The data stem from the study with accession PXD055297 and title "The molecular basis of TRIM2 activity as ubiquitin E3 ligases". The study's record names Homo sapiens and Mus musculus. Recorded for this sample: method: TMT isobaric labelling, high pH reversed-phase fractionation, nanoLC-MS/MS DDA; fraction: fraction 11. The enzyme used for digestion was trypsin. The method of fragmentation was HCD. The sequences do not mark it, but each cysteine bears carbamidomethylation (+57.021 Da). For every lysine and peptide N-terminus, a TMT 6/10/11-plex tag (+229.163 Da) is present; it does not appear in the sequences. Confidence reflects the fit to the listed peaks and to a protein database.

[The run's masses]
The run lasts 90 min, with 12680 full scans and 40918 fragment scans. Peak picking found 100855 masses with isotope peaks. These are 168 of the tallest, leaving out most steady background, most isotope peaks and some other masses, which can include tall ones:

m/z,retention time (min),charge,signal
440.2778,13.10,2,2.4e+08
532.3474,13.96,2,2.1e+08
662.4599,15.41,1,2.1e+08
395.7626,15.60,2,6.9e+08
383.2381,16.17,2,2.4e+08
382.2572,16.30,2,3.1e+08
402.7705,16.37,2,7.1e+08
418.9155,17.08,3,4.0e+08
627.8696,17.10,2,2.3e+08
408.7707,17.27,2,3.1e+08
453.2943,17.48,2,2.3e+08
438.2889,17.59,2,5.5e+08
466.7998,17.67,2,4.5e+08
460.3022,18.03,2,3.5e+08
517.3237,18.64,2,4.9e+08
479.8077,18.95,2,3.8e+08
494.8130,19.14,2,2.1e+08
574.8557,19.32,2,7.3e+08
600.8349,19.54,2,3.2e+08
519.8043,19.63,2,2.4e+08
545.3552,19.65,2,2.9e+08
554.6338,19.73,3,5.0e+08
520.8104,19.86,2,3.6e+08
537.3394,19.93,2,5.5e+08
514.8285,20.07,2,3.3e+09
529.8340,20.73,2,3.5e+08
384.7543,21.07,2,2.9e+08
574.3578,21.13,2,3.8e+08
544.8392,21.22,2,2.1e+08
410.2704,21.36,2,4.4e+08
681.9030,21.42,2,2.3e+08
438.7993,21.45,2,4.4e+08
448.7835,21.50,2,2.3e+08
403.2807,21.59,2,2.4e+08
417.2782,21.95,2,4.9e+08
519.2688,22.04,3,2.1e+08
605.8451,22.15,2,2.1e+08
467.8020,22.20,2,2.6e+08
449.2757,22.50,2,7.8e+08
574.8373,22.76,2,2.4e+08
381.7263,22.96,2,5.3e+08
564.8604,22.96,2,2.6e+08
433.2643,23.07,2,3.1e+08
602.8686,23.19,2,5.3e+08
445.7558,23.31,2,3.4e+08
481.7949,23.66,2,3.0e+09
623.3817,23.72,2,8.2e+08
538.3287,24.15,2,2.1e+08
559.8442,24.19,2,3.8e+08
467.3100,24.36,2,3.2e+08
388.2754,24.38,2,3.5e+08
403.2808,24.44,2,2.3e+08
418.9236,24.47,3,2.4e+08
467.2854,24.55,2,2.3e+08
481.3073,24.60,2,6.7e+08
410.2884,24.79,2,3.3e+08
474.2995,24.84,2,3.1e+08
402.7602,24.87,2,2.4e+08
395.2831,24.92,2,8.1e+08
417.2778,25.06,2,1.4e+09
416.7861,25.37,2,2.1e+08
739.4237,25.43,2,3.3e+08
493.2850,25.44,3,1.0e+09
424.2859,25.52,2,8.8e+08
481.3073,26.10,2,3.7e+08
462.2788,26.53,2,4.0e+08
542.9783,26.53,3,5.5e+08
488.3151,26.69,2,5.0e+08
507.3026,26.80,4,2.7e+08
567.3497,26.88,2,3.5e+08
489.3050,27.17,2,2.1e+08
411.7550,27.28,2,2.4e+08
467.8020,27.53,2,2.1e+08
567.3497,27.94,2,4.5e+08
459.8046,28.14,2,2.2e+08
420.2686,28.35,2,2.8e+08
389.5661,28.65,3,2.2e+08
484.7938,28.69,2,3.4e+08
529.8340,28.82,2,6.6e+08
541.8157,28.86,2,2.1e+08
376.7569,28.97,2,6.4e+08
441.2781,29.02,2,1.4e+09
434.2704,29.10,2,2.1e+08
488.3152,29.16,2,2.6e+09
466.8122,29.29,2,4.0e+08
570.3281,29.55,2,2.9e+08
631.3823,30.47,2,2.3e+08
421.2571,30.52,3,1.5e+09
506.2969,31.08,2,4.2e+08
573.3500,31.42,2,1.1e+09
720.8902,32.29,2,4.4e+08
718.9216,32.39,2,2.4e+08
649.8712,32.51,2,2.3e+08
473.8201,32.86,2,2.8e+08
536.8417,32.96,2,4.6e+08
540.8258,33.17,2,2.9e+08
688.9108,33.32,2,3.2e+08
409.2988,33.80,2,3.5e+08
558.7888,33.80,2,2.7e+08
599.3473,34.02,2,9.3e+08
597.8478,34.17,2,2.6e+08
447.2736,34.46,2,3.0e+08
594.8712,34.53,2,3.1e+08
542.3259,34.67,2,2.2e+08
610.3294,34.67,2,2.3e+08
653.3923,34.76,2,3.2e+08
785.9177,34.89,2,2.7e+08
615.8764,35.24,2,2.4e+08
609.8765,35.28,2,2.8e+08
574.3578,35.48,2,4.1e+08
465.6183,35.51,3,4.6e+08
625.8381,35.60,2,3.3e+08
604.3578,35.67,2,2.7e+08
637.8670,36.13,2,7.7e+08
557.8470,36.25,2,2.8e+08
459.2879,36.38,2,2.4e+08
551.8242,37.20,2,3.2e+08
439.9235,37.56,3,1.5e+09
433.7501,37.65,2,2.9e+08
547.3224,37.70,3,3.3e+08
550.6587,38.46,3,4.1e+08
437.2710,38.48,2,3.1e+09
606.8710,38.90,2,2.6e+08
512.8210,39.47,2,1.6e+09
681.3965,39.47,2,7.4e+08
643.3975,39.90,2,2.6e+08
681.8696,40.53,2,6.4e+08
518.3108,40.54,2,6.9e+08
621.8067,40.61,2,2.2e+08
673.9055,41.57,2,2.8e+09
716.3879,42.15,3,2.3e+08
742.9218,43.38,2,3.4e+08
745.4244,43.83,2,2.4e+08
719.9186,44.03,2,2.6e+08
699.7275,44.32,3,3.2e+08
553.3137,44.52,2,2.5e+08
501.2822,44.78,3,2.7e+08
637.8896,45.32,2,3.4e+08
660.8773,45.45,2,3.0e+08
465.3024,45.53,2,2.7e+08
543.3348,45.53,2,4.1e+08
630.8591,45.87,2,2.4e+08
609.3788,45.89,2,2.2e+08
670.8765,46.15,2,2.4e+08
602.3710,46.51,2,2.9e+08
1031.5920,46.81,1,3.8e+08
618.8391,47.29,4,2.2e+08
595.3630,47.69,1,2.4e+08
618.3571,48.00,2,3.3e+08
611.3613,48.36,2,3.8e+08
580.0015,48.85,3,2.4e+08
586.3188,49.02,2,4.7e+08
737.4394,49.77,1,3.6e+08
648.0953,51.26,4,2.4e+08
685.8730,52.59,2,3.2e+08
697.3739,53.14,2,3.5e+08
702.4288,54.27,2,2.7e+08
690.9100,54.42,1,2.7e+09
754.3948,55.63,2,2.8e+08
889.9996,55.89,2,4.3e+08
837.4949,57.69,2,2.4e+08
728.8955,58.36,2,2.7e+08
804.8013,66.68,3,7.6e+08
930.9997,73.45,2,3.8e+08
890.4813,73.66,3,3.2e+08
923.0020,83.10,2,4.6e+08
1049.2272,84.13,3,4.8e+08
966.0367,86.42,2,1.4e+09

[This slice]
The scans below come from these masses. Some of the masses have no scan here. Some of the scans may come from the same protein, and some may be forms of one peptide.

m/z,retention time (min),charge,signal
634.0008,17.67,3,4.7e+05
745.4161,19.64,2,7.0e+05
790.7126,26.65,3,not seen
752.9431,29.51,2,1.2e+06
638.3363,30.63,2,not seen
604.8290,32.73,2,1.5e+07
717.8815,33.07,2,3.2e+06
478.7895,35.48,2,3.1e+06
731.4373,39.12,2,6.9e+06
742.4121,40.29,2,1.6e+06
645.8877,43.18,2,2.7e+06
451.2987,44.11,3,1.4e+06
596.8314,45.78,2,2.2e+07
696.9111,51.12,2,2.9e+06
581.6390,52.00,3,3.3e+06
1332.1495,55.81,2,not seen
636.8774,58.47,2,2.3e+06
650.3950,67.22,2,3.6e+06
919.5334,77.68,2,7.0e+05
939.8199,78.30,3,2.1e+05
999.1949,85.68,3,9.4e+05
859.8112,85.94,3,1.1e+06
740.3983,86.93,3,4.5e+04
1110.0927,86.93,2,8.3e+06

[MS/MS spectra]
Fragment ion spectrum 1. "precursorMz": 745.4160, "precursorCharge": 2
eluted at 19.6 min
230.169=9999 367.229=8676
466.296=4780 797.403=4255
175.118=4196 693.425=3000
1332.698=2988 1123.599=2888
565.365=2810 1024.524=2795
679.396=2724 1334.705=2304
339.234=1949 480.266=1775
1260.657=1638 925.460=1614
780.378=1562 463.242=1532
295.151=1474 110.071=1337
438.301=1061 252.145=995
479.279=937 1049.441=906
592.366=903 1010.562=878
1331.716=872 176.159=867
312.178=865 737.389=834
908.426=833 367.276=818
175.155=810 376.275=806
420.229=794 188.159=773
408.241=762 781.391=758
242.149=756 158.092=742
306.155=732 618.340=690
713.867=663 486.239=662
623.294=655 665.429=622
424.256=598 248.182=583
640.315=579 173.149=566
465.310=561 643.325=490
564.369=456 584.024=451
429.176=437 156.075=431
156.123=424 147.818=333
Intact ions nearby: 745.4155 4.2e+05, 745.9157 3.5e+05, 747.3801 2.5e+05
Assigned peaks: 110.07 -> immonium H | 158.09 -> y1-NH3+ | 175.12 -> y1+ | 230.17 -> cleaved tag | 295.15 -> y2-NH3+ | 306.16 -> int. PAH | 312.18 -> y2+ | 339.23 -> a1+ | 367.23 -> b1+ | 424.26 -> b6++ | 438.30 -> a2+ | 463.24 -> y8++ | 466.30 -> b2+ | 480.27 -> y4+ | 565.37 -> b3+ | 623.29 -> int. PGYPAH | 643.33 -> y5+ | 665.43 -> a4+ | 693.43 -> b4+ | 780.38 -> y7-NH3+ | 797.40 -> y7+ | 908.43 -> y8-NH3+ | 925.46 -> y8+ | 1010.56 -> b7+ | 1024.52 -> y9+ | 1123.60 -> y10+
Best hit: HVVQPGYPAHR - 0.99
Protein: Dephospho-CoA kinase domain-containing protein (Dcakd, Q8BHC4)

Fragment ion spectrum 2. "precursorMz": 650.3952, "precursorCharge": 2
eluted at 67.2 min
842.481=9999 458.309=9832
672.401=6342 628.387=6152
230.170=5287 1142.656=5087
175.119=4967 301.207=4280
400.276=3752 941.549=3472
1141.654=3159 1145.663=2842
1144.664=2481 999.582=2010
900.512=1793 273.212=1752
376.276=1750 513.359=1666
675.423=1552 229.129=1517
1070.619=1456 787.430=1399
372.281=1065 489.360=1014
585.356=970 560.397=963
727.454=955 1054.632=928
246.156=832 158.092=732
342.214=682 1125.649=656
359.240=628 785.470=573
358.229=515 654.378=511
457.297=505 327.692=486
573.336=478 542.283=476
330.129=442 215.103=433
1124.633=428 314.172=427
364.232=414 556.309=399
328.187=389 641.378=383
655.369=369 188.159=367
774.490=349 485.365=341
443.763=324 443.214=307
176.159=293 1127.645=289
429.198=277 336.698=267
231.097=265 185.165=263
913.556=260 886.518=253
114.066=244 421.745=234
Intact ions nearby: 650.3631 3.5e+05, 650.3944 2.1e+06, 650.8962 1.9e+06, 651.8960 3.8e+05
Assigned peaks: 158.09 -> y1-NH3+ | 175.12 -> y1+ | 215.10 -> int. DV | 229.13 -> y2-NH3+ | 230.17 -> cleaved tag | 246.16 -> y2+ | 273.21 -> a1+ | 301.21 -> b1+ | 314.17 -> int. VDV | 328.19 -> int. VID | 330.13 -> int. DVD | 342.21 -> y3-NH3+ | 359.24 -> y3+ | 372.28 -> a2+ | 400.28 -> b2+ | 429.20 -> int. DVDV | 443.21 -> int. IDVD | 458.31 -> y4+ | 485.37 -> a3+ | 513.36 -> b3+ | 556.31 -> y5-NH3+ | 573.34 -> y5+ | 628.39 -> b4+ | 672.40 -> y6+ | 727.45 -> b5+ | 787.43 -> y7+ | 842.48 -> b6+ | 900.51 -> y8+ | 913.56 -> a7+ | 941.55 -> b7+ | 999.58 -> y9+ | 1054.63 -> b8+
Best hit: AVIDVDVIAR - 0.99
Protein: Dephospho-CoA kinase domain-containing protein (Dcakd, Q8BHC4)

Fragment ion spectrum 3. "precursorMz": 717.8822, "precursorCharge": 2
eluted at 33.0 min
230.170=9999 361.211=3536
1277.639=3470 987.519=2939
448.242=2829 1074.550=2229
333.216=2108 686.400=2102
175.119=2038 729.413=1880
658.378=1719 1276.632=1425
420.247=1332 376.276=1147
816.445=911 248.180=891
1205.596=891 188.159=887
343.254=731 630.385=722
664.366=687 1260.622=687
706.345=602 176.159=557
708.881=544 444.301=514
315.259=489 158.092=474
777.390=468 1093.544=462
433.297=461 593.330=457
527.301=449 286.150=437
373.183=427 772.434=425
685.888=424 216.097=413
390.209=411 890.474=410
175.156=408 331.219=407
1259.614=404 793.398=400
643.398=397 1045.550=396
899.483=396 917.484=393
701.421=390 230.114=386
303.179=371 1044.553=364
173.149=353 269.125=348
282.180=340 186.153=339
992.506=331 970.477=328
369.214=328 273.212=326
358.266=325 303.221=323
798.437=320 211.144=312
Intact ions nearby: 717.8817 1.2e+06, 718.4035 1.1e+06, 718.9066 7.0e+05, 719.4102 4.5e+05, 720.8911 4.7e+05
Assigned peaks: 158.09 -> y1-NH3+ | 175.12 -> y1+ | 211.14 -> int. PL | 216.10 -> int. QS | 230.11 -> int. TQ | 230.17 -> cleaved tag | 282.18 -> int. PLA | 286.15 -> y2-NH3+ | 303.18 -> y2+ | 333.22 -> a1+ | 361.21 -> b1+ | 369.21 -> int. SPLA | 373.18 -> y3-NH3+ | 390.21 -> y3+ | 420.25 -> a2+ | 448.24 -> b2+ | 630.39 -> a4+ | 658.38 -> b4+ | 701.42 -> a5+ | 706.35 -> y6+ | 708.88 -> prec-H2O++ | 729.41 -> b5+ | 777.39 -> y7+ | 798.44 -> b6-H2O+ | 816.45 -> b6+ | 890.47 -> y8+ | 899.48 -> b7-H2O+ | 917.48 -> b7+ | 987.52 -> y9+ | 1045.55 -> b8+ | 1074.55 -> y10+
Best hit: MSPLASTQSQR - 0.99
Protein: Endonuclease domain-containing 1 protein (Endod1, Q8C522)
Likely co-fragmented peptide: LTAQEACGK, 2+, precursor 718.40. Ions: 376.28 -> y1+ | 433.30 -> y2+ | 444.30 -> b2+ | 593.33 -> y3+ | 643.40 -> b4+ | 664.37 -> y4+ | 772.43 -> b5+ | 992.51 -> y7+ | 1093.54 -> y8+

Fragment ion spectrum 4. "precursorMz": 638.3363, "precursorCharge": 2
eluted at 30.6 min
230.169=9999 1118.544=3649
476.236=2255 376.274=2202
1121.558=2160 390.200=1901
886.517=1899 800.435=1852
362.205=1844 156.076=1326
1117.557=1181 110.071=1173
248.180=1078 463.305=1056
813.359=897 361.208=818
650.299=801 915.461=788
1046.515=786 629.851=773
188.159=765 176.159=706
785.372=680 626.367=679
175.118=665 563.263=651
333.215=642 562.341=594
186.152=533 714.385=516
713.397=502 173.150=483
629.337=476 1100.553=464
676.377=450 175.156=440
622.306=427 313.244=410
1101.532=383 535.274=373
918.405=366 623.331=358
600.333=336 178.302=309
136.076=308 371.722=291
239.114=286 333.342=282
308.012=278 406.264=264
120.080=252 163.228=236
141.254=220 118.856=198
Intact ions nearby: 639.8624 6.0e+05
Assigned peaks: 136.08 -> immonium Y | 230.17 -> cleaved tag | 333.22 -> a1+ | 361.21 -> b1+ | 376.27 -> y1+ | 463.31 -> y2+ | 476.24 -> b2+ | 535.27 -> a3+ | 563.26 -> b3+ | 622.31 -> a4+ | 626.37 -> y3+ | 650.30 -> b4+ | 713.40 -> y4+ | 800.44 -> y5+ | 813.36 -> b5+ | 915.46 -> y6+
Best hit: MDSSYSK - 0.99
Protein: Neuron navigator 3 (Nav3, Q80TN7)

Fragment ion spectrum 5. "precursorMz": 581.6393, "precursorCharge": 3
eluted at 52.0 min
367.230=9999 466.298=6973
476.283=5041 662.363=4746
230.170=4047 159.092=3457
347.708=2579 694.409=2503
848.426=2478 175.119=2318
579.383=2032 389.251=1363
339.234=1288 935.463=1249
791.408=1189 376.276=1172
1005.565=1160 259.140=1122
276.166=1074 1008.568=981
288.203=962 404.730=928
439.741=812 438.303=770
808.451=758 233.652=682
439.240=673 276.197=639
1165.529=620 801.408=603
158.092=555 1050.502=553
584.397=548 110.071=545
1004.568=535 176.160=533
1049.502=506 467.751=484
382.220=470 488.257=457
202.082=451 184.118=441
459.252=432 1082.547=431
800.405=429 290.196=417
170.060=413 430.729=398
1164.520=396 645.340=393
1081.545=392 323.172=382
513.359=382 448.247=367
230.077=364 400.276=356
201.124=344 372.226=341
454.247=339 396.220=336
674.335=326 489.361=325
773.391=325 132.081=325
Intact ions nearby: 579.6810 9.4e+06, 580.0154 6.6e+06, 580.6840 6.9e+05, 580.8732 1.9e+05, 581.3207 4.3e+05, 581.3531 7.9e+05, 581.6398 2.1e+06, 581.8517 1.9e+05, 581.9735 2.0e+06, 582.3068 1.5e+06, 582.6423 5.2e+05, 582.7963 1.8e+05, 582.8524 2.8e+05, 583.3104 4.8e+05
Assigned peaks: 110.07 -> immonium H | 158.09 -> y1-NH3+ | 159.09 -> immonium W | 175.12 -> y1+ | 184.12 -> b1++ | 201.12 -> int. SL | 202.08 -> int. NS | 230.08 -> int. DN | 230.17 -> cleaved tag | 233.65 -> b2++ | 259.14 -> y2-NH3+ | 276.17 -> y2+ | 290.20 -> b3++ | 323.17 -> y5-NH3++ | 339.23 -> a1+ | 347.71 -> b4++ | 367.23 -> b1+ | 372.23 -> y3-NH3+ | 389.25 -> y3+ | 396.22 -> b5-NH3++ | 404.73 -> b5++ | 438.30 -> a2+ | 439.24 -> b6-H2O++ | 448.25 -> b6++ | 459.25 -> y4-NH3+ | 466.30 -> b2+ | 467.75 -> b7-H2O++ | 476.28 -> y4+ | 579.38 -> b3+ | 645.34 -> y5-NH3+ | 662.36 -> y5+ | 694.41 -> b4+ | 773.39 -> y6-H2O+ | 791.41 -> y6+ | 808.45 -> b5+ | 848.43 -> y7+ | 935.46 -> y8+ | 1049.50 -> y9+ | 1050.50 -> y9+ isotope | 1081.55 -> b8+ | 1082.55 -> b8+ isotope | 1164.52 -> y10+
Best hit: HVLDNSGEWSLTR - 0.99
Protein: Dephospho-CoA kinase domain-containing protein (Dcakd, Q8BHC4)

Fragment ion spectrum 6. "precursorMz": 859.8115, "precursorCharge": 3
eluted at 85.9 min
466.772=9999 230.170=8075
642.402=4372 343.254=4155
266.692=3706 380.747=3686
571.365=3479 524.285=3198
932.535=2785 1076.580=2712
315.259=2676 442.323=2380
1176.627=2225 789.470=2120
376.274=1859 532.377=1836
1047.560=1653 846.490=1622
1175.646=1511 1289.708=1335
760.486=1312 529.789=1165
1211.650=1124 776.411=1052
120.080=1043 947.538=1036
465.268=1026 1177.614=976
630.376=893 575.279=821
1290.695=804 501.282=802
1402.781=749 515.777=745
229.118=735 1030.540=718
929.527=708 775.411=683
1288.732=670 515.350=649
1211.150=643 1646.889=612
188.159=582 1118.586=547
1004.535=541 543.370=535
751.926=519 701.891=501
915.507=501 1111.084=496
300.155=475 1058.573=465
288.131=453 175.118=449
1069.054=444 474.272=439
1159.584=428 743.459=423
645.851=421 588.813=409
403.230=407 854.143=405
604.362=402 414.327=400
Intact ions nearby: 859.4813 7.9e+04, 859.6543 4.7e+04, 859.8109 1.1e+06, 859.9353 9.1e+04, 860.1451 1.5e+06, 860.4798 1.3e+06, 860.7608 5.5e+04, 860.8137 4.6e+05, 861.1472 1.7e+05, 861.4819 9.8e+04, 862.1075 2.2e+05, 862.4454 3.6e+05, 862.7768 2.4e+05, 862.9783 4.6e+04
Assigned peaks: 120.08 -> immonium F | 229.12 -> int. VE | 230.17 -> cleaved tag | 266.69 -> y2++ | 300.16 -> int. VEA | 315.26 -> a1+ | 343.25 -> b1+ | 376.27 -> y1+ | 380.75 -> y4++ | 414.33 -> a2+ | 442.32 -> b2+ | 466.77 -> y6++ | 515.35 -> y2-NH3+ | 515.78 -> y7-NH3++ | 524.29 -> y7++ | 532.38 -> y2+ | 543.37 -> a3+ | 571.37 -> b3+ | 630.38 -> y3-NH3+ | 642.40 -> b4+ | 701.89 -> y10++ | 743.46 -> y4-NH3+ | 760.49 -> y4+ | 789.47 -> b5+ | 846.49 -> b6+ | 854.14 -> prec-NH3+++ | 915.51 -> y6-NH3+ | 929.53 -> b7-H2O+ | 932.54 -> y6+ | 947.54 -> b7+ | 1030.54 -> y7-NH3+ | 1047.56 -> y7+ | 1058.57 -> b8-H2O+ | 1076.58 -> b8+ | 1159.58 -> y8-NH3+ | 1175.65 -> b9+ | 1288.73 -> b10+ | 1402.78 -> y10+
Best hit: IVEAFGTEVLLEN(+0.98)GDIDRK - 0.99
Protein: Dephospho-CoA kinase domain-containing protein (Dcakd, Q8BHC4)

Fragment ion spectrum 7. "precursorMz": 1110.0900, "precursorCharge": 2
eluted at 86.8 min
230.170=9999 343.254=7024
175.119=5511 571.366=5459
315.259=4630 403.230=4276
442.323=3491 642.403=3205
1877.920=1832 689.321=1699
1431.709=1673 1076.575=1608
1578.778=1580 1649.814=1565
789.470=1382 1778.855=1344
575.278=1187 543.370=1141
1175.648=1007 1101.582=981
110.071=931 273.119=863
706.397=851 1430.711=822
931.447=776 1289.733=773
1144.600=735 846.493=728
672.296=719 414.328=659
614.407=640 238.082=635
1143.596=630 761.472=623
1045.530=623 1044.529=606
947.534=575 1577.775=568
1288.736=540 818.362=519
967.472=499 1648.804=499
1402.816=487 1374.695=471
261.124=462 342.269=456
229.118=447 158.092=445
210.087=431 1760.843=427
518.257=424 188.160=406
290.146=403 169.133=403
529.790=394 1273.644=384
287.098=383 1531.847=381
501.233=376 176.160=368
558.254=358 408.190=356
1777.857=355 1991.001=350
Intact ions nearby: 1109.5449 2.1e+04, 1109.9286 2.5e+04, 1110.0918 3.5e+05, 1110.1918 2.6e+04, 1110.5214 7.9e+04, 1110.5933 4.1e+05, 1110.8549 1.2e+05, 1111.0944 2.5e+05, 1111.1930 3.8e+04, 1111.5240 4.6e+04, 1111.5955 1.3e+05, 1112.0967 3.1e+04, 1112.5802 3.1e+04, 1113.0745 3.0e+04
Compared with scan 6, this peptide measures about 358.25 Da lighter. Recurring here: that scan's b3+, b4+, b5+, b6+, b7+, b8+, b9+ and b10+. Shifted by that mass: scan 6's y7+ to 689.32 (y6+ here), y10+ to 1044.53 (y9+ here).
Assigned peaks: 158.09 -> y1-NH3+ | 175.12 -> y1+ | 229.12 -> int. VE | 230.17 -> cleaved tag | 273.12 -> y2-NH3+ | 287.10 -> int. NGD | 290.15 -> y2+ | 315.26 -> a1+ | 343.25 -> b1+ | 403.23 -> y3+ | 414.33 -> a2+ | 442.32 -> b2+ | 501.23 -> y4-NH3+ | 518.26 -> y4+ | 543.37 -> a3+ | 558.25 -> y5-NH3+ | 571.37 -> b3+ | 575.28 -> y5+ | 614.41 -> a4+ | 642.40 -> b4+ | 672.30 -> y6-NH3+ | 689.32 -> y6+ | 761.47 -> a5+ | 789.47 -> b5+ | 818.36 -> y7+ | 846.49 -> b6+ | 931.45 -> y8+ | 947.53 -> b7+ | 1044.53 -> y9+ | 1045.53 -> y9+ isotope | 1076.58 -> b8+ | 1101.58 -> prec-NH3++ | 1143.60 -> y10+ | 1144.60 -> y10+ isotope | 1175.65 -> b9+ | 1288.74 -> b10+ | 1289.73 -> b10+ isotope | 1430.71 -> y13+ | 1577.78 -> y14+ | 1648.80 -> y15+ | 1760.84 -> y16-NH3+ | 1777.86 -> y16+
Best hit: IVEAFGTEVLLENGDIDR - 0.99
Protein: Dephospho-CoA kinase domain-containing protein (Dcakd, Q8BHC4)

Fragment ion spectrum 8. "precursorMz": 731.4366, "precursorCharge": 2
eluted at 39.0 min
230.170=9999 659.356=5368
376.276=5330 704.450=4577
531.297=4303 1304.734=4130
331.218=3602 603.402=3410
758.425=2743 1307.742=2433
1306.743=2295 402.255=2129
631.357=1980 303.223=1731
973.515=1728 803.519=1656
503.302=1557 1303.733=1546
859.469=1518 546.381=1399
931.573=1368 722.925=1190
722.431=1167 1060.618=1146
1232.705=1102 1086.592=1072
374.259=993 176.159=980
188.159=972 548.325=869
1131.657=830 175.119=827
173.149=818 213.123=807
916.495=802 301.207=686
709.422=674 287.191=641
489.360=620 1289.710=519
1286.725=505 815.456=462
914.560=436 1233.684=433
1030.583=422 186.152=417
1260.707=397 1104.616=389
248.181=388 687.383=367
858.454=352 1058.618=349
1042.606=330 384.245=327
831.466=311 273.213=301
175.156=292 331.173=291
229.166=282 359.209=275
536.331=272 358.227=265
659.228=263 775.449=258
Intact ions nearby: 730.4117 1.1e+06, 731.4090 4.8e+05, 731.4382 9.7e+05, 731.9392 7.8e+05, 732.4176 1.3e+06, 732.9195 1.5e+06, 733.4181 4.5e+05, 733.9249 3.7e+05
Assigned peaks: 230.17 -> cleaved tag | 331.22 -> a1+ | 359.21 -> b1+ | 376.28 -> y1+ | 489.36 -> y2+ | 603.40 -> y3+ | 631.36 -> a4+ | 659.36 -> b4+ | 704.45 -> y4+ | 722.43 -> prec-H2O++ | 722.93 -> prec-NH3++ | 758.43 -> b5+ | 803.52 -> y5+ | 859.47 -> b6+ | 973.52 -> b7+ | 1086.59 -> b8+
Best hit: ESVNVTNLK - 0.80
Protein: Ankyrin repeat domain 12 (Ankrd12, G5E893), if the peptide is right

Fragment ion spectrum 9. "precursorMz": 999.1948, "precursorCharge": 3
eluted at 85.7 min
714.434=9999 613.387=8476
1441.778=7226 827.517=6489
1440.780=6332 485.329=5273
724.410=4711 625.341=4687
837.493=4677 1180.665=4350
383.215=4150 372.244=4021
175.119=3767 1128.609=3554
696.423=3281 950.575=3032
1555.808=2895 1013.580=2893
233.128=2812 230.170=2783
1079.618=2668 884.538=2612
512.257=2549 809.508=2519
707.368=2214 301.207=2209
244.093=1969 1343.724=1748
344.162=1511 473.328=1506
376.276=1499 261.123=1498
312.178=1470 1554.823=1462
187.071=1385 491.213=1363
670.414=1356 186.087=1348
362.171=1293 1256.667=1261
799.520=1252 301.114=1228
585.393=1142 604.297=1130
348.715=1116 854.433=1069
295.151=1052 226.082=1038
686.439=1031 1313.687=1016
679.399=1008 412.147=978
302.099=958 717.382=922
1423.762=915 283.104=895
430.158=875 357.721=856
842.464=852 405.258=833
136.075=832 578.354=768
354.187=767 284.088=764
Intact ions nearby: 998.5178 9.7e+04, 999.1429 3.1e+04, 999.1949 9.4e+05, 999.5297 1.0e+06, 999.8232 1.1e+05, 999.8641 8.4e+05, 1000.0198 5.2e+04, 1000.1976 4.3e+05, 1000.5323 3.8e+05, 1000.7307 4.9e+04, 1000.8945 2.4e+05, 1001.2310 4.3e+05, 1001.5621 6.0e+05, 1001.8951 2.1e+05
Assigned peaks: 136.08 -> immonium Y | 175.12 -> y1+ | 186.09 -> int. QG | 187.07 -> int. GE | 230.17 -> cleaved tag | 233.13 -> int. PY-CO | 244.09 -> int. DQ | 261.12 -> int. PY | 284.09 -> int. GED-H2O | 295.15 -> y2-NH3+ | 301.11 -> int. DQG | 301.21 -> b1+ | 302.10 -> int. GED | 312.18 -> y2+ | 344.16 -> int. PYT-H2O | 362.17 -> int. PYT | 372.24 -> b2+ | 383.22 -> y3+ | 430.16 -> int. GEDQ | 485.33 -> b3+ | 491.21 -> int. PYTE | 512.26 -> y4+ | 585.39 -> a4+ | 604.30 -> int. PYTEL | 613.39 -> b4+ | 625.34 -> y5+ | 686.44 -> a5+ | 696.42 -> b5-H2O+ | 714.43 -> b5+ | 717.38 -> int. PYTELL | 724.41 -> y6+ | 799.52 -> a6+ | 809.51 -> b6-H2O+ | 827.52 -> b6+ | 837.49 -> y7+ | 884.54 -> b7+ | 950.58 -> y8+ | 1013.58 -> b8+ | 1079.62 -> y9+ | 1128.61 -> b9+ | 1180.67 -> y10+ | 1256.67 -> b10+ | 1313.69 -> b11+ | 1343.72 -> y11+ | 1440.78 -> y12+ | 1441.78 -> y12+ isotope | 1554.82 -> y13+
Best hit: AALQTIGEDQGQNPYTELLVLEAHR - 0.99
Protein: WD repeat-containing protein 41 (Wdr41, Q3UDP0)

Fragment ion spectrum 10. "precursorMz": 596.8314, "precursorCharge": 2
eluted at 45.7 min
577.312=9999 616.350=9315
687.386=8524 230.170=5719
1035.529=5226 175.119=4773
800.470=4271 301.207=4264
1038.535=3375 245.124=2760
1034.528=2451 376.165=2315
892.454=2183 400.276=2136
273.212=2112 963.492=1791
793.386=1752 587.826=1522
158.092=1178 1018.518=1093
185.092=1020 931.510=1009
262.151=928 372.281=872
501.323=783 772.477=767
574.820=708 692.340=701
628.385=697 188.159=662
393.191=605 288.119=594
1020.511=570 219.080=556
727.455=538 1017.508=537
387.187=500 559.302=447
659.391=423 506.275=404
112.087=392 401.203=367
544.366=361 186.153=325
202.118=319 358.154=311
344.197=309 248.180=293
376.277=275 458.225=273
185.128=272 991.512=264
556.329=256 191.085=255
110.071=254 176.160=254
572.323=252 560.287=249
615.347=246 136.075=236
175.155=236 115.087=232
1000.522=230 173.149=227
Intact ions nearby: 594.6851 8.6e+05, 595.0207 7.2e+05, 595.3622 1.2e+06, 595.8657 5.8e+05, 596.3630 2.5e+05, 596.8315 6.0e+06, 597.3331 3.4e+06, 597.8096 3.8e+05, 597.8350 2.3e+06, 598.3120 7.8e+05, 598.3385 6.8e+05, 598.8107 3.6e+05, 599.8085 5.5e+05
Assigned peaks: 112.09 -> immonium R-NH3 | 158.09 -> y1-NH3+ | 175.12 -> y1+ | 185.13 -> int. AI | 191.09 -> int. MS-CO | 219.08 -> int. MS | 230.17 -> cleaved tag | 245.12 -> y2-NH3+ | 262.15 -> y2+ | 273.21 -> a1+ | 288.12 -> int. TDA | 301.21 -> b1+ | 372.28 -> a2+ | 376.17 -> y3-NH3+ | 387.19 -> int. VTDA | 393.19 -> y3+ | 400.28 -> b2+ | 401.20 -> int. TDAI | 501.32 -> b3+ | 506.28 -> y4+ | 559.30 -> y5-H2O+ | 560.29 -> y5-NH3+ | 577.31 -> y5+ | 587.83 -> prec-H2O++ | 616.35 -> b4+ | 659.39 -> a5+ | 687.39 -> b5+ | 692.34 -> y6+ | 772.48 -> a6+ | 793.39 -> y7+ | 800.47 -> b6+ | 892.45 -> y8+ | 931.51 -> b7+
Best hit: AVTDAIMSR - 0.99
Protein: E3 ubiquitin-protein ligase synoviolin (Syvn1, Q9DBY1)

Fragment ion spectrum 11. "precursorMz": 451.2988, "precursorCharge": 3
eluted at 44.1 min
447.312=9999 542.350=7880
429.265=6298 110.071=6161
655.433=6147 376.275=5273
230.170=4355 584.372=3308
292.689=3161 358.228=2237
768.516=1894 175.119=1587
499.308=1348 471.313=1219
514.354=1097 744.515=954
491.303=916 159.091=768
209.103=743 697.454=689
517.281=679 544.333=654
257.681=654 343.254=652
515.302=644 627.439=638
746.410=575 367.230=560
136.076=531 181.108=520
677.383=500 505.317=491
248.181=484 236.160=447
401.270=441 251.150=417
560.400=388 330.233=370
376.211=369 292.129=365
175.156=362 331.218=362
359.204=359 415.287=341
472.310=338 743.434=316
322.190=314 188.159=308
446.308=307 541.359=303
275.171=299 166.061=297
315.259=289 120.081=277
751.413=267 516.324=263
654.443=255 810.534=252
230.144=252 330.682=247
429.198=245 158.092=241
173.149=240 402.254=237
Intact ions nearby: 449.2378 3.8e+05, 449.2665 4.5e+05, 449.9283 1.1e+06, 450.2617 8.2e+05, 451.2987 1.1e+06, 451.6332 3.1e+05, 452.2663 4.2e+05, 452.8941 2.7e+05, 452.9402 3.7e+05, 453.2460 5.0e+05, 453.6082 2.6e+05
Assigned peaks: 110.07 -> immonium H | 181.11 -> int. HA-CO | 209.10 -> int. HA | 230.17 -> cleaved tag | 251.15 -> int. LH | 292.69 -> y3++ | 330.23 -> a1+ | 358.23 -> b1+ | 376.28 -> y1+ | 401.27 -> a2+ | 429.27 -> b2+ | 447.31 -> y2+ | 514.35 -> a3+ | 542.35 -> b3+ | 584.37 -> y3+ | 627.44 -> a4+ | 655.43 -> b4+ | 697.45 -> y4+ | 768.52 -> b5+ | 810.53 -> y5+
Best hit: QAILLHAK - 0.99
Protein: Dephospho-CoA kinase domain-containing protein (Dcakd, Q8BHC4)

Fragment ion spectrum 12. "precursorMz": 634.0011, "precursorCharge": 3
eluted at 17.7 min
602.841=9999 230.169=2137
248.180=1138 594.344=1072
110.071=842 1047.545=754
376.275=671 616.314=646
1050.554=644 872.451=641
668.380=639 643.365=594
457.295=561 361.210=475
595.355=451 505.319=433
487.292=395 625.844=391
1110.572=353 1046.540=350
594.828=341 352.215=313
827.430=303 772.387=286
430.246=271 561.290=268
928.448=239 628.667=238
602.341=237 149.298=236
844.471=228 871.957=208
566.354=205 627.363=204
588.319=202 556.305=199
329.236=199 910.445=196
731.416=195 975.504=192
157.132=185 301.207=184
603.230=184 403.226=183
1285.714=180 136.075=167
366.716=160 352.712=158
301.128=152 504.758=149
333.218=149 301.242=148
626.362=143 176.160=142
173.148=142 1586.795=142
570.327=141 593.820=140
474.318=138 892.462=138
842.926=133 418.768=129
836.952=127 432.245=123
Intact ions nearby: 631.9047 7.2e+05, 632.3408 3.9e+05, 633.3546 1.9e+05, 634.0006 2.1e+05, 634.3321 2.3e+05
Assigned peaks: 110.07 -> immonium H | 136.08 -> immonium Y | 230.17 -> cleaved tag | 301.24 -> a1+ | 329.24 -> b1+ | 376.28 -> y1+ | 403.23 -> y4++ | 457.30 -> b2+ | 504.76 -> b6++ | 505.32 -> y2+ | 566.35 -> a3+ | 668.38 -> y3+ | 731.42 -> b4+ | 892.46 -> y5+
Best hit: VQHHYNSHYEK - 0.90
Protein: Astrotactin-2 (Astn2, Q80Z10)

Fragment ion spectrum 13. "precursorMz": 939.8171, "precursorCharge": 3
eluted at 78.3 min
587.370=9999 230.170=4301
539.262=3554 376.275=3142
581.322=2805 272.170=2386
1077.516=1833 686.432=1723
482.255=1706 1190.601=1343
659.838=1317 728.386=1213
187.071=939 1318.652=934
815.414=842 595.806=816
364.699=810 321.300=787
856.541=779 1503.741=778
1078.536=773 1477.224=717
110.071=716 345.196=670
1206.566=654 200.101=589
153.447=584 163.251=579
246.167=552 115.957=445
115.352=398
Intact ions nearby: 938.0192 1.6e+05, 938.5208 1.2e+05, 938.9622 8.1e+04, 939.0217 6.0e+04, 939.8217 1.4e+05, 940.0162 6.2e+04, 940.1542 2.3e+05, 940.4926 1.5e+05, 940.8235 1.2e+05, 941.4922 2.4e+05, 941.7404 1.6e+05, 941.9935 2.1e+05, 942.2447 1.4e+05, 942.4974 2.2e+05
Assigned peaks: 110.07 -> immonium H | 187.07 -> int. EG | 200.10 -> int. QA | 230.17 -> cleaved tag | 345.20 -> b1+ | 364.70 -> b4++ | 376.28 -> y1+ | 482.26 -> b2+ | 539.26 -> b7++ | 581.32 -> b3+ | 587.37 -> y3+ | 595.81 -> b8++ | 659.84 -> b9++ | 686.43 -> y4+ | 728.39 -> b4+ | 856.54 -> y6+ | 1077.52 -> b7+ | 1190.60 -> b8+ | 1318.65 -> b9+
Best hit: DHVFSFDLQAQEEGEGLVPNK - 0.99
Protein: Semaphorin-6C (Sema6c, Q9WTM3)

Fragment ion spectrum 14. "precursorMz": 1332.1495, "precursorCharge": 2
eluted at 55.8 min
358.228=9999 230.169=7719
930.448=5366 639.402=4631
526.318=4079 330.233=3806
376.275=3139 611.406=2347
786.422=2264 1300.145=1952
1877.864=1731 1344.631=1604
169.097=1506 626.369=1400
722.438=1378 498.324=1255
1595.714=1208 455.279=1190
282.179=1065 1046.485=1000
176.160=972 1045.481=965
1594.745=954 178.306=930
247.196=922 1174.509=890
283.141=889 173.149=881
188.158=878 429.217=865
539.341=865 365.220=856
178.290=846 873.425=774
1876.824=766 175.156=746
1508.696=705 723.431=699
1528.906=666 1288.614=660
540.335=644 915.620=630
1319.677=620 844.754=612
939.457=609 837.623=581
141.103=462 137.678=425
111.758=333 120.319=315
Assigned peaks: none made
Best hit: unidentified
A peptide near this m/z would explain some peaks: QPAIM(+15.99)PGQSYGLEDGSCSYK, 2+, precursor 1331.65. Ions: 376.28 -> y1+ | 455.28 -> b2+ | 526.32 -> b3+ | 539.34 -> y2+ | 626.37 -> y3+ | 639.40 -> b4+ | 1045.48 -> y7+ | 1344.63 -> y10+

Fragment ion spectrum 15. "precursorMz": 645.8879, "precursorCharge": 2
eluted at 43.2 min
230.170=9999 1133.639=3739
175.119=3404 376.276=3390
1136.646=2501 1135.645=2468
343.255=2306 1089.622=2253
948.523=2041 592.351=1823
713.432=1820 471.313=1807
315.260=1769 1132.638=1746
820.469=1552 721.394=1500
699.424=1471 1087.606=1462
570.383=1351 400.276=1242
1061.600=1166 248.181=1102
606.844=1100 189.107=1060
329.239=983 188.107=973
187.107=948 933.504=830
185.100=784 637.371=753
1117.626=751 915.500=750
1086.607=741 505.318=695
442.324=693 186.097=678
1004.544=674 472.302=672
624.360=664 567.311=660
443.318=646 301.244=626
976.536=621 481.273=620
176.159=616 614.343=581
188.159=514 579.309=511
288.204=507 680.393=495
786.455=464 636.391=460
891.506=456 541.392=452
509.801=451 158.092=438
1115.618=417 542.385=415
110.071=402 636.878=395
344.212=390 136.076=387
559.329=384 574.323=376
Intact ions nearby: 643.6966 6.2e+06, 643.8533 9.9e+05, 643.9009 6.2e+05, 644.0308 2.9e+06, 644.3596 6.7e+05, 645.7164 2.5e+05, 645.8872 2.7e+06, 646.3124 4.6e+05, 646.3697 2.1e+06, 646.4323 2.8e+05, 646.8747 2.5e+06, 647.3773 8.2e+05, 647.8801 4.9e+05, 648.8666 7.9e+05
Assigned peaks: none made
Best hit: no confident match

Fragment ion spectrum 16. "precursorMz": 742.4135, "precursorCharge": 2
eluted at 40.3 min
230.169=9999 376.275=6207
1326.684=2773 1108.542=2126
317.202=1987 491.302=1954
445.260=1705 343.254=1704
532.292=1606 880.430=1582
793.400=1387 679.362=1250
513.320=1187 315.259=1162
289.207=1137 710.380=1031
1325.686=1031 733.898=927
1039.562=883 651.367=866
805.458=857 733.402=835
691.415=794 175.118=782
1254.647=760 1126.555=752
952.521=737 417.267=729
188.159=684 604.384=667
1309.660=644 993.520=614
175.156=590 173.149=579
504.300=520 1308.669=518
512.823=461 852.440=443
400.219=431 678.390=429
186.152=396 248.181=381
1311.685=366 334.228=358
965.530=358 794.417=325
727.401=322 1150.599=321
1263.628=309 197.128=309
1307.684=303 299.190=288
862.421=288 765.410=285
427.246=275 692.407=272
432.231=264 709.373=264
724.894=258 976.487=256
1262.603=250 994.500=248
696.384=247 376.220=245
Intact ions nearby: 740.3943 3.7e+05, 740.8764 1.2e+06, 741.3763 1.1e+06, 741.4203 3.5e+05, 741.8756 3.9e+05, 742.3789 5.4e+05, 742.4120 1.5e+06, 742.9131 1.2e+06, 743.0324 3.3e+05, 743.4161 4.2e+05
Assigned peaks: 230.17 -> cleaved tag | 289.21 -> a1+ | 317.20 -> b1+ | 376.28 -> y1+ | 417.27 -> a2+ | 427.25 -> b2-H2O+ | 445.26 -> b2+ | 491.30 -> y2+ | 504.30 -> a3+ | 532.29 -> b3+ | 604.38 -> y3+ | 651.37 -> a4+ | 679.36 -> b4+ | 691.42 -> y4+ | 733.40 -> prec-H2O++ | 733.90 -> prec-NH3++ | 765.41 -> a5+ | 793.40 -> b5+ | 805.46 -> y5+ | 852.44 -> a6+ | 862.42 -> b6-H2O+ | 880.43 -> b6+ | 952.52 -> y6+ | 976.49 -> b7-NH3+ | 993.52 -> b7+ | 1039.56 -> y7+ | 1108.54 -> b8+ | 1150.60 -> y8-NH3+
Best hit: SQSFNSIDK - 0.99
Protein: Neuron navigator 3 (Nav3, Q80TN7)

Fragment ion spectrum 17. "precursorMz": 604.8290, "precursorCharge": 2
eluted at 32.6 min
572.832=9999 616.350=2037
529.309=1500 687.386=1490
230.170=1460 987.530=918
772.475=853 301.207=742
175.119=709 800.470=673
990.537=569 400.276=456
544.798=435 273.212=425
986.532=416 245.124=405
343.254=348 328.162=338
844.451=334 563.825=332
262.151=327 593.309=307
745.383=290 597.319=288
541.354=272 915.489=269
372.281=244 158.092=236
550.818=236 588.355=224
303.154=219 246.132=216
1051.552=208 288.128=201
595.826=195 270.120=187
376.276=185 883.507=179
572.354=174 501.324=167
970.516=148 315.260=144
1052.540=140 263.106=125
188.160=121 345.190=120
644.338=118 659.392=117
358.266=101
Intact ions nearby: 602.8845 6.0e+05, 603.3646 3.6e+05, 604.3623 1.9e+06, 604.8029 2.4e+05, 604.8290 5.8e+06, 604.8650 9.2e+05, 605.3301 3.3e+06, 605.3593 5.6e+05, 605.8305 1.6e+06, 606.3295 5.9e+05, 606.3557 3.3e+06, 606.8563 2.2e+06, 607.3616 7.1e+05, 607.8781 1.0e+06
Compared with scan 10, the neutral mass is about 16.00 Da heavier. Recurring here: scan 10's b1+, b2+, b3+, b4+, b5+, b6+, y1+ and y2+. Shifted by that mass: that scan's y5+ to 593.31.
Assigned peaks: 158.09 -> y1-NH3+ | 175.12 -> y1+ | 230.17 -> cleaved tag | 245.12 -> y2-NH3+ | 262.15 -> y2+ | 273.21 -> a1+ | 301.21 -> b1+ | 345.19 -> y3-CH4SO+ | 372.28 -> a2+ | 400.28 -> b2+ | 501.32 -> b3+ | 529.31 -> y5-CH4SO+ | 572.83 -> prec-CH4SO++ | 588.36 -> a4+ | 593.31 -> y5+ | 595.83 -> prec-H2O++ | 616.35 -> b4+ | 644.34 -> y6-CH4SO+ | 659.39 -> a5+ | 687.39 -> b5+ | 745.38 -> y7-CH4SO+ | 772.48 -> a6+ | 800.47 -> b6+ | 844.45 -> y8-CH4SO+ | 883.51 -> b7-CH4SO+
Best hit: AVTDAIM(+15.99)SR - 0.99
Protein: E3 ubiquitin-protein ligase synoviolin (Syvn1, Q9DBY1)

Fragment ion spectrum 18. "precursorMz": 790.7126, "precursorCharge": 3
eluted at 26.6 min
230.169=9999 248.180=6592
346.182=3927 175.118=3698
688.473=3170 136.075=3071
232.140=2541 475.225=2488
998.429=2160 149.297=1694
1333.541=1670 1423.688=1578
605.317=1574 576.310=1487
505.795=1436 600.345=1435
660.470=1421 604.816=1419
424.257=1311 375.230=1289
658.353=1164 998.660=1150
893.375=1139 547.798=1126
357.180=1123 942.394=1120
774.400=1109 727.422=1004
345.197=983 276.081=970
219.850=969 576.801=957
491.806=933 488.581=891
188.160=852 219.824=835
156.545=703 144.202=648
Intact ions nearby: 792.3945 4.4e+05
Assigned peaks: none made
Best hit: unknown

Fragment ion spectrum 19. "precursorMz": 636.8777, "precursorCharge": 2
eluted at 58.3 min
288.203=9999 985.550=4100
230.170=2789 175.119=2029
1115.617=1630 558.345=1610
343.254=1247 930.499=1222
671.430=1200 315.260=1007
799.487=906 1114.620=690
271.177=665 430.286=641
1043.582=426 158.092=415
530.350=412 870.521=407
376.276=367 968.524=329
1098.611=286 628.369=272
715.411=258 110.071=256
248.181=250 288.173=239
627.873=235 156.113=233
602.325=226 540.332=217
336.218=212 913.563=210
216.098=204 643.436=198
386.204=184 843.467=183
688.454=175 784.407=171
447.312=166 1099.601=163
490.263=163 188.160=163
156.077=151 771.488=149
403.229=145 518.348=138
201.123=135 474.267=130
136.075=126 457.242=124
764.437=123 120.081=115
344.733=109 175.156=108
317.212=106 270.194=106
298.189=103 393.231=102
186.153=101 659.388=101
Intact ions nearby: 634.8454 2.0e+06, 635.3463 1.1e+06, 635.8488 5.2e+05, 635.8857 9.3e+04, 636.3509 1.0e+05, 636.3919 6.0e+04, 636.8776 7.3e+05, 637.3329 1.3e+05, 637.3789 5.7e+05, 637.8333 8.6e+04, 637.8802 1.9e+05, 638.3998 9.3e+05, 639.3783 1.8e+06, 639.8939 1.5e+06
Assigned peaks: 158.09 -> y1-NH3+ | 175.12 -> y1+ | 216.10 -> int. SQ | 230.17 -> cleaved tag | 270.19 -> y2-H2O+ | 271.18 -> y2-NH3+ | 288.20 -> y2+ | 315.26 -> a1+ | 343.25 -> b1+ | 386.20 -> y3-NH3+ | 403.23 -> y3+ | 430.29 -> b2+ | 457.24 -> y4-NH3+ | 474.27 -> y4+ | 530.35 -> a3+ | 540.33 -> b3-H2O+ | 558.35 -> b3+ | 602.33 -> y5+ | 627.87 -> prec-H2O++ | 628.37 -> prec-NH3++ | 643.44 -> a4+ | 671.43 -> b4+ | 715.41 -> y6+ | 771.49 -> a5+ | 799.49 -> b5+ | 843.47 -> y7+ | 870.52 -> b6+ | 930.50 -> y8+ | 968.52 -> b7-NH3+ | 985.55 -> b7+
Best hit: ISQLQADLR - 0.99
Protein: Galactosylgalactosylxylosylprotein 3-beta-glucuronosyltransferase 3 (B3gat3, P58158)

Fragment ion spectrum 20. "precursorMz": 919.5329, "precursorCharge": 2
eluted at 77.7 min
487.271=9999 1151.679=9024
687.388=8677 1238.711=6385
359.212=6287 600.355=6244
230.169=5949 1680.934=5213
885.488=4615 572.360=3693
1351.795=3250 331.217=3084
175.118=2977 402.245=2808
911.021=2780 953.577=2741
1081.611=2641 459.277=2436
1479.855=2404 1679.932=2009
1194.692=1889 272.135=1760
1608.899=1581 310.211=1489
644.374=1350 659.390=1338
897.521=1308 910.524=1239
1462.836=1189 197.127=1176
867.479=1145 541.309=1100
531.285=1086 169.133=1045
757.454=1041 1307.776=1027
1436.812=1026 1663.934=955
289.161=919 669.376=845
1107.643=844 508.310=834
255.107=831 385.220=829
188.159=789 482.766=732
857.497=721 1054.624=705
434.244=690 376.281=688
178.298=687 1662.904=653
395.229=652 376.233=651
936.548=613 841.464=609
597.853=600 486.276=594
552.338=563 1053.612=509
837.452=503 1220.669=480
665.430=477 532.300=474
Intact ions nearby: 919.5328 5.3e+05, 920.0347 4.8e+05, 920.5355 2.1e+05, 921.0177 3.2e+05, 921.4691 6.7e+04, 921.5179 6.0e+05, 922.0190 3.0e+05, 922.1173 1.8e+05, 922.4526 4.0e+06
Assigned peaks: 169.13 -> int. PV-CO | 175.12 -> y1+ | 197.13 -> int. PV | 230.17 -> cleaved tag | 272.14 -> y2-NH3+ | 289.16 -> y2+ | 310.21 -> int. PVL | 331.22 -> a1+ | 359.21 -> b1+ | 385.22 -> y3-NH3+ | 395.23 -> int. PTPV | 402.25 -> y3+ | 459.28 -> a2+ | 487.27 -> b2+ | 508.31 -> int. PTPVL | 531.29 -> y4+ | 552.34 -> int. PVLLE | 572.36 -> a3+ | 600.36 -> b3+ | 644.37 -> y5+ | 659.39 -> a4+ | 669.38 -> b4-H2O+ | 687.39 -> b4+ | 757.45 -> y6+ | 857.50 -> a6+ | 867.48 -> b6-H2O+ | 885.49 -> b6+ | 910.52 -> prec-H2O++ | 911.02 -> prec-NH3++ | 936.55 -> y8-NH3+ | 953.58 -> y8+ | 1053.61 -> a8+ | 1054.62 -> y9+ | 1081.61 -> b8+ | 1151.68 -> y10+ | 1194.69 -> b9+ | 1238.71 -> y11+ | 1307.78 -> b10+ | 1351.80 -> y12+ | 1436.81 -> b11+ | 1462.84 -> y13-NH3+ | 1479.86 -> y13+ | 1663.93 -> b13+
Best hit: EQLSPTPVLLEINR - 0.99
Protein: Astrotactin-2 (Astn2, Q80Z10)

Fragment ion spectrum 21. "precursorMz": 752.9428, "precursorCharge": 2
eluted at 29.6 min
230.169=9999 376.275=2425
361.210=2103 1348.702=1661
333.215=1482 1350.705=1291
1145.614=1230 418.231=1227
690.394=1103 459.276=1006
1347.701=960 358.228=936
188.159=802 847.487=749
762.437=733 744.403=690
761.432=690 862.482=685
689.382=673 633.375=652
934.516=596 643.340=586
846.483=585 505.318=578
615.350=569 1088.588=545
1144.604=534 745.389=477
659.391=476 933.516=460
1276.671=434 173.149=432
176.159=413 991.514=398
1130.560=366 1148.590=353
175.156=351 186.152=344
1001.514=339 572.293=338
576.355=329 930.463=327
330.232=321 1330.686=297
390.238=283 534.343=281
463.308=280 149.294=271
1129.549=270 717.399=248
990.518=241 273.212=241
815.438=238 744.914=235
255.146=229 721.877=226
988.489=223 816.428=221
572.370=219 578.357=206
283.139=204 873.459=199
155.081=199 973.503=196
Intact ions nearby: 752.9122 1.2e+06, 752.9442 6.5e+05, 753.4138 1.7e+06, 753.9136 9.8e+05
Assigned peaks: 230.17 -> cleaved tag | 330.23 -> a1+ | 358.23 -> b1+ | 376.28 -> y1+ | 459.28 -> b2+ | 463.31 -> y2+ | 534.34 -> y3+ | 659.39 -> b4+ | 846.48 -> y7+ | 933.52 -> y8+
Best hit: QTISPGSAASK - 0.99
Protein: Neuron navigator 3 (Nav3, Q80TN7)
Likely co-fragmented peptide: MGPGATAGGAEK, 2+, precursor 752.91. Ions: 418.23 -> b2+ | 505.32 -> y2+ | 576.36 -> y3+ | 633.38 -> y4+ | 643.34 -> b5+ | 690.39 -> y5+ | 761.43 -> y6+ | 862.48 -> y7+ | 1129.55 -> b11+

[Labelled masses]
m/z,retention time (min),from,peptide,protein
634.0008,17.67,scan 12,VQHHYNSHYEK,Astn2
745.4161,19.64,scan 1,HVVQPGYPAHR,Dcakd
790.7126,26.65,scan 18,unknown,-
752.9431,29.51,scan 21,QTISPGSAASK,Nav3
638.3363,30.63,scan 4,MDSSYSK,Nav3
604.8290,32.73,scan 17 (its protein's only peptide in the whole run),AVTDAIM(+15.99)SR,Syvn1 (rests on one peptide)
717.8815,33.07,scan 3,MSPLASTQSQR,Endod1
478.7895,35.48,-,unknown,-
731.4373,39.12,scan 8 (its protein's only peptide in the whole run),ESVNVTNLK (uncertain),"Ankrd12, if the peptide is right (rests on one peptide)"
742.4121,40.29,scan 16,SQSFNSIDK,Nav3
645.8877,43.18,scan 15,unknown,-
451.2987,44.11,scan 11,QAILLHAK,Dcakd
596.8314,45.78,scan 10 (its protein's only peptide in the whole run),AVTDAIMSR,Syvn1 (rests on one peptide)
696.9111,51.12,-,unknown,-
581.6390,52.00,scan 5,HVLDNSGEWSLTR,Dcakd
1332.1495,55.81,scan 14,unknown,-
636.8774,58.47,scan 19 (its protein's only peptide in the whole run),ISQLQADLR,B3gat3 (rests on one peptide)
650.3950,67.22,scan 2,AVIDVDVIAR,Dcakd
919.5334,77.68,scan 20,EQLSPTPVLLEINR,Astn2
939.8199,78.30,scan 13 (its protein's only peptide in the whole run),DHVFSFDLQAQEEGEGLVPNK,Sema6c (rests on one peptide)
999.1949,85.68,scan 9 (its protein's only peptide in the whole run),AALQTIGEDQGQNPYTELLVLEAHR,Wdr41 (rests on one peptide)
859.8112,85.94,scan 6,IVEAFGTEVLLEN(+0.98)GDIDRK,Dcakd
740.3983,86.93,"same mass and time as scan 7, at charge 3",IVEAFGTEVLLENGDIDR,Dcakd
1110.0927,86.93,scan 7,IVEAFGTEVLLENGDIDR,Dcakd

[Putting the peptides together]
- Scans 1, 2, 5, 6, 7 and 11: 6 peptides of Dephospho-CoA kinase domain-containing protein (Dcakd, Q8BHC4). These scans cover residues 27-47, 49-67, 174-186 and 188-195 of its 231 residues.
- Scans 4, 16 and 21: 3 peptides of Neuron navigator 3 (Nav3, Q80TN7). These scans cover residues 273-281, 540-550 and 659-665 of its 2359 residues.
- Scans 12 and 20: 2 peptides of Astrotactin-2 (Astn2, Q80Z10). These scans cover residues 1009-1022 and 1249-1259 of its 1352 residues.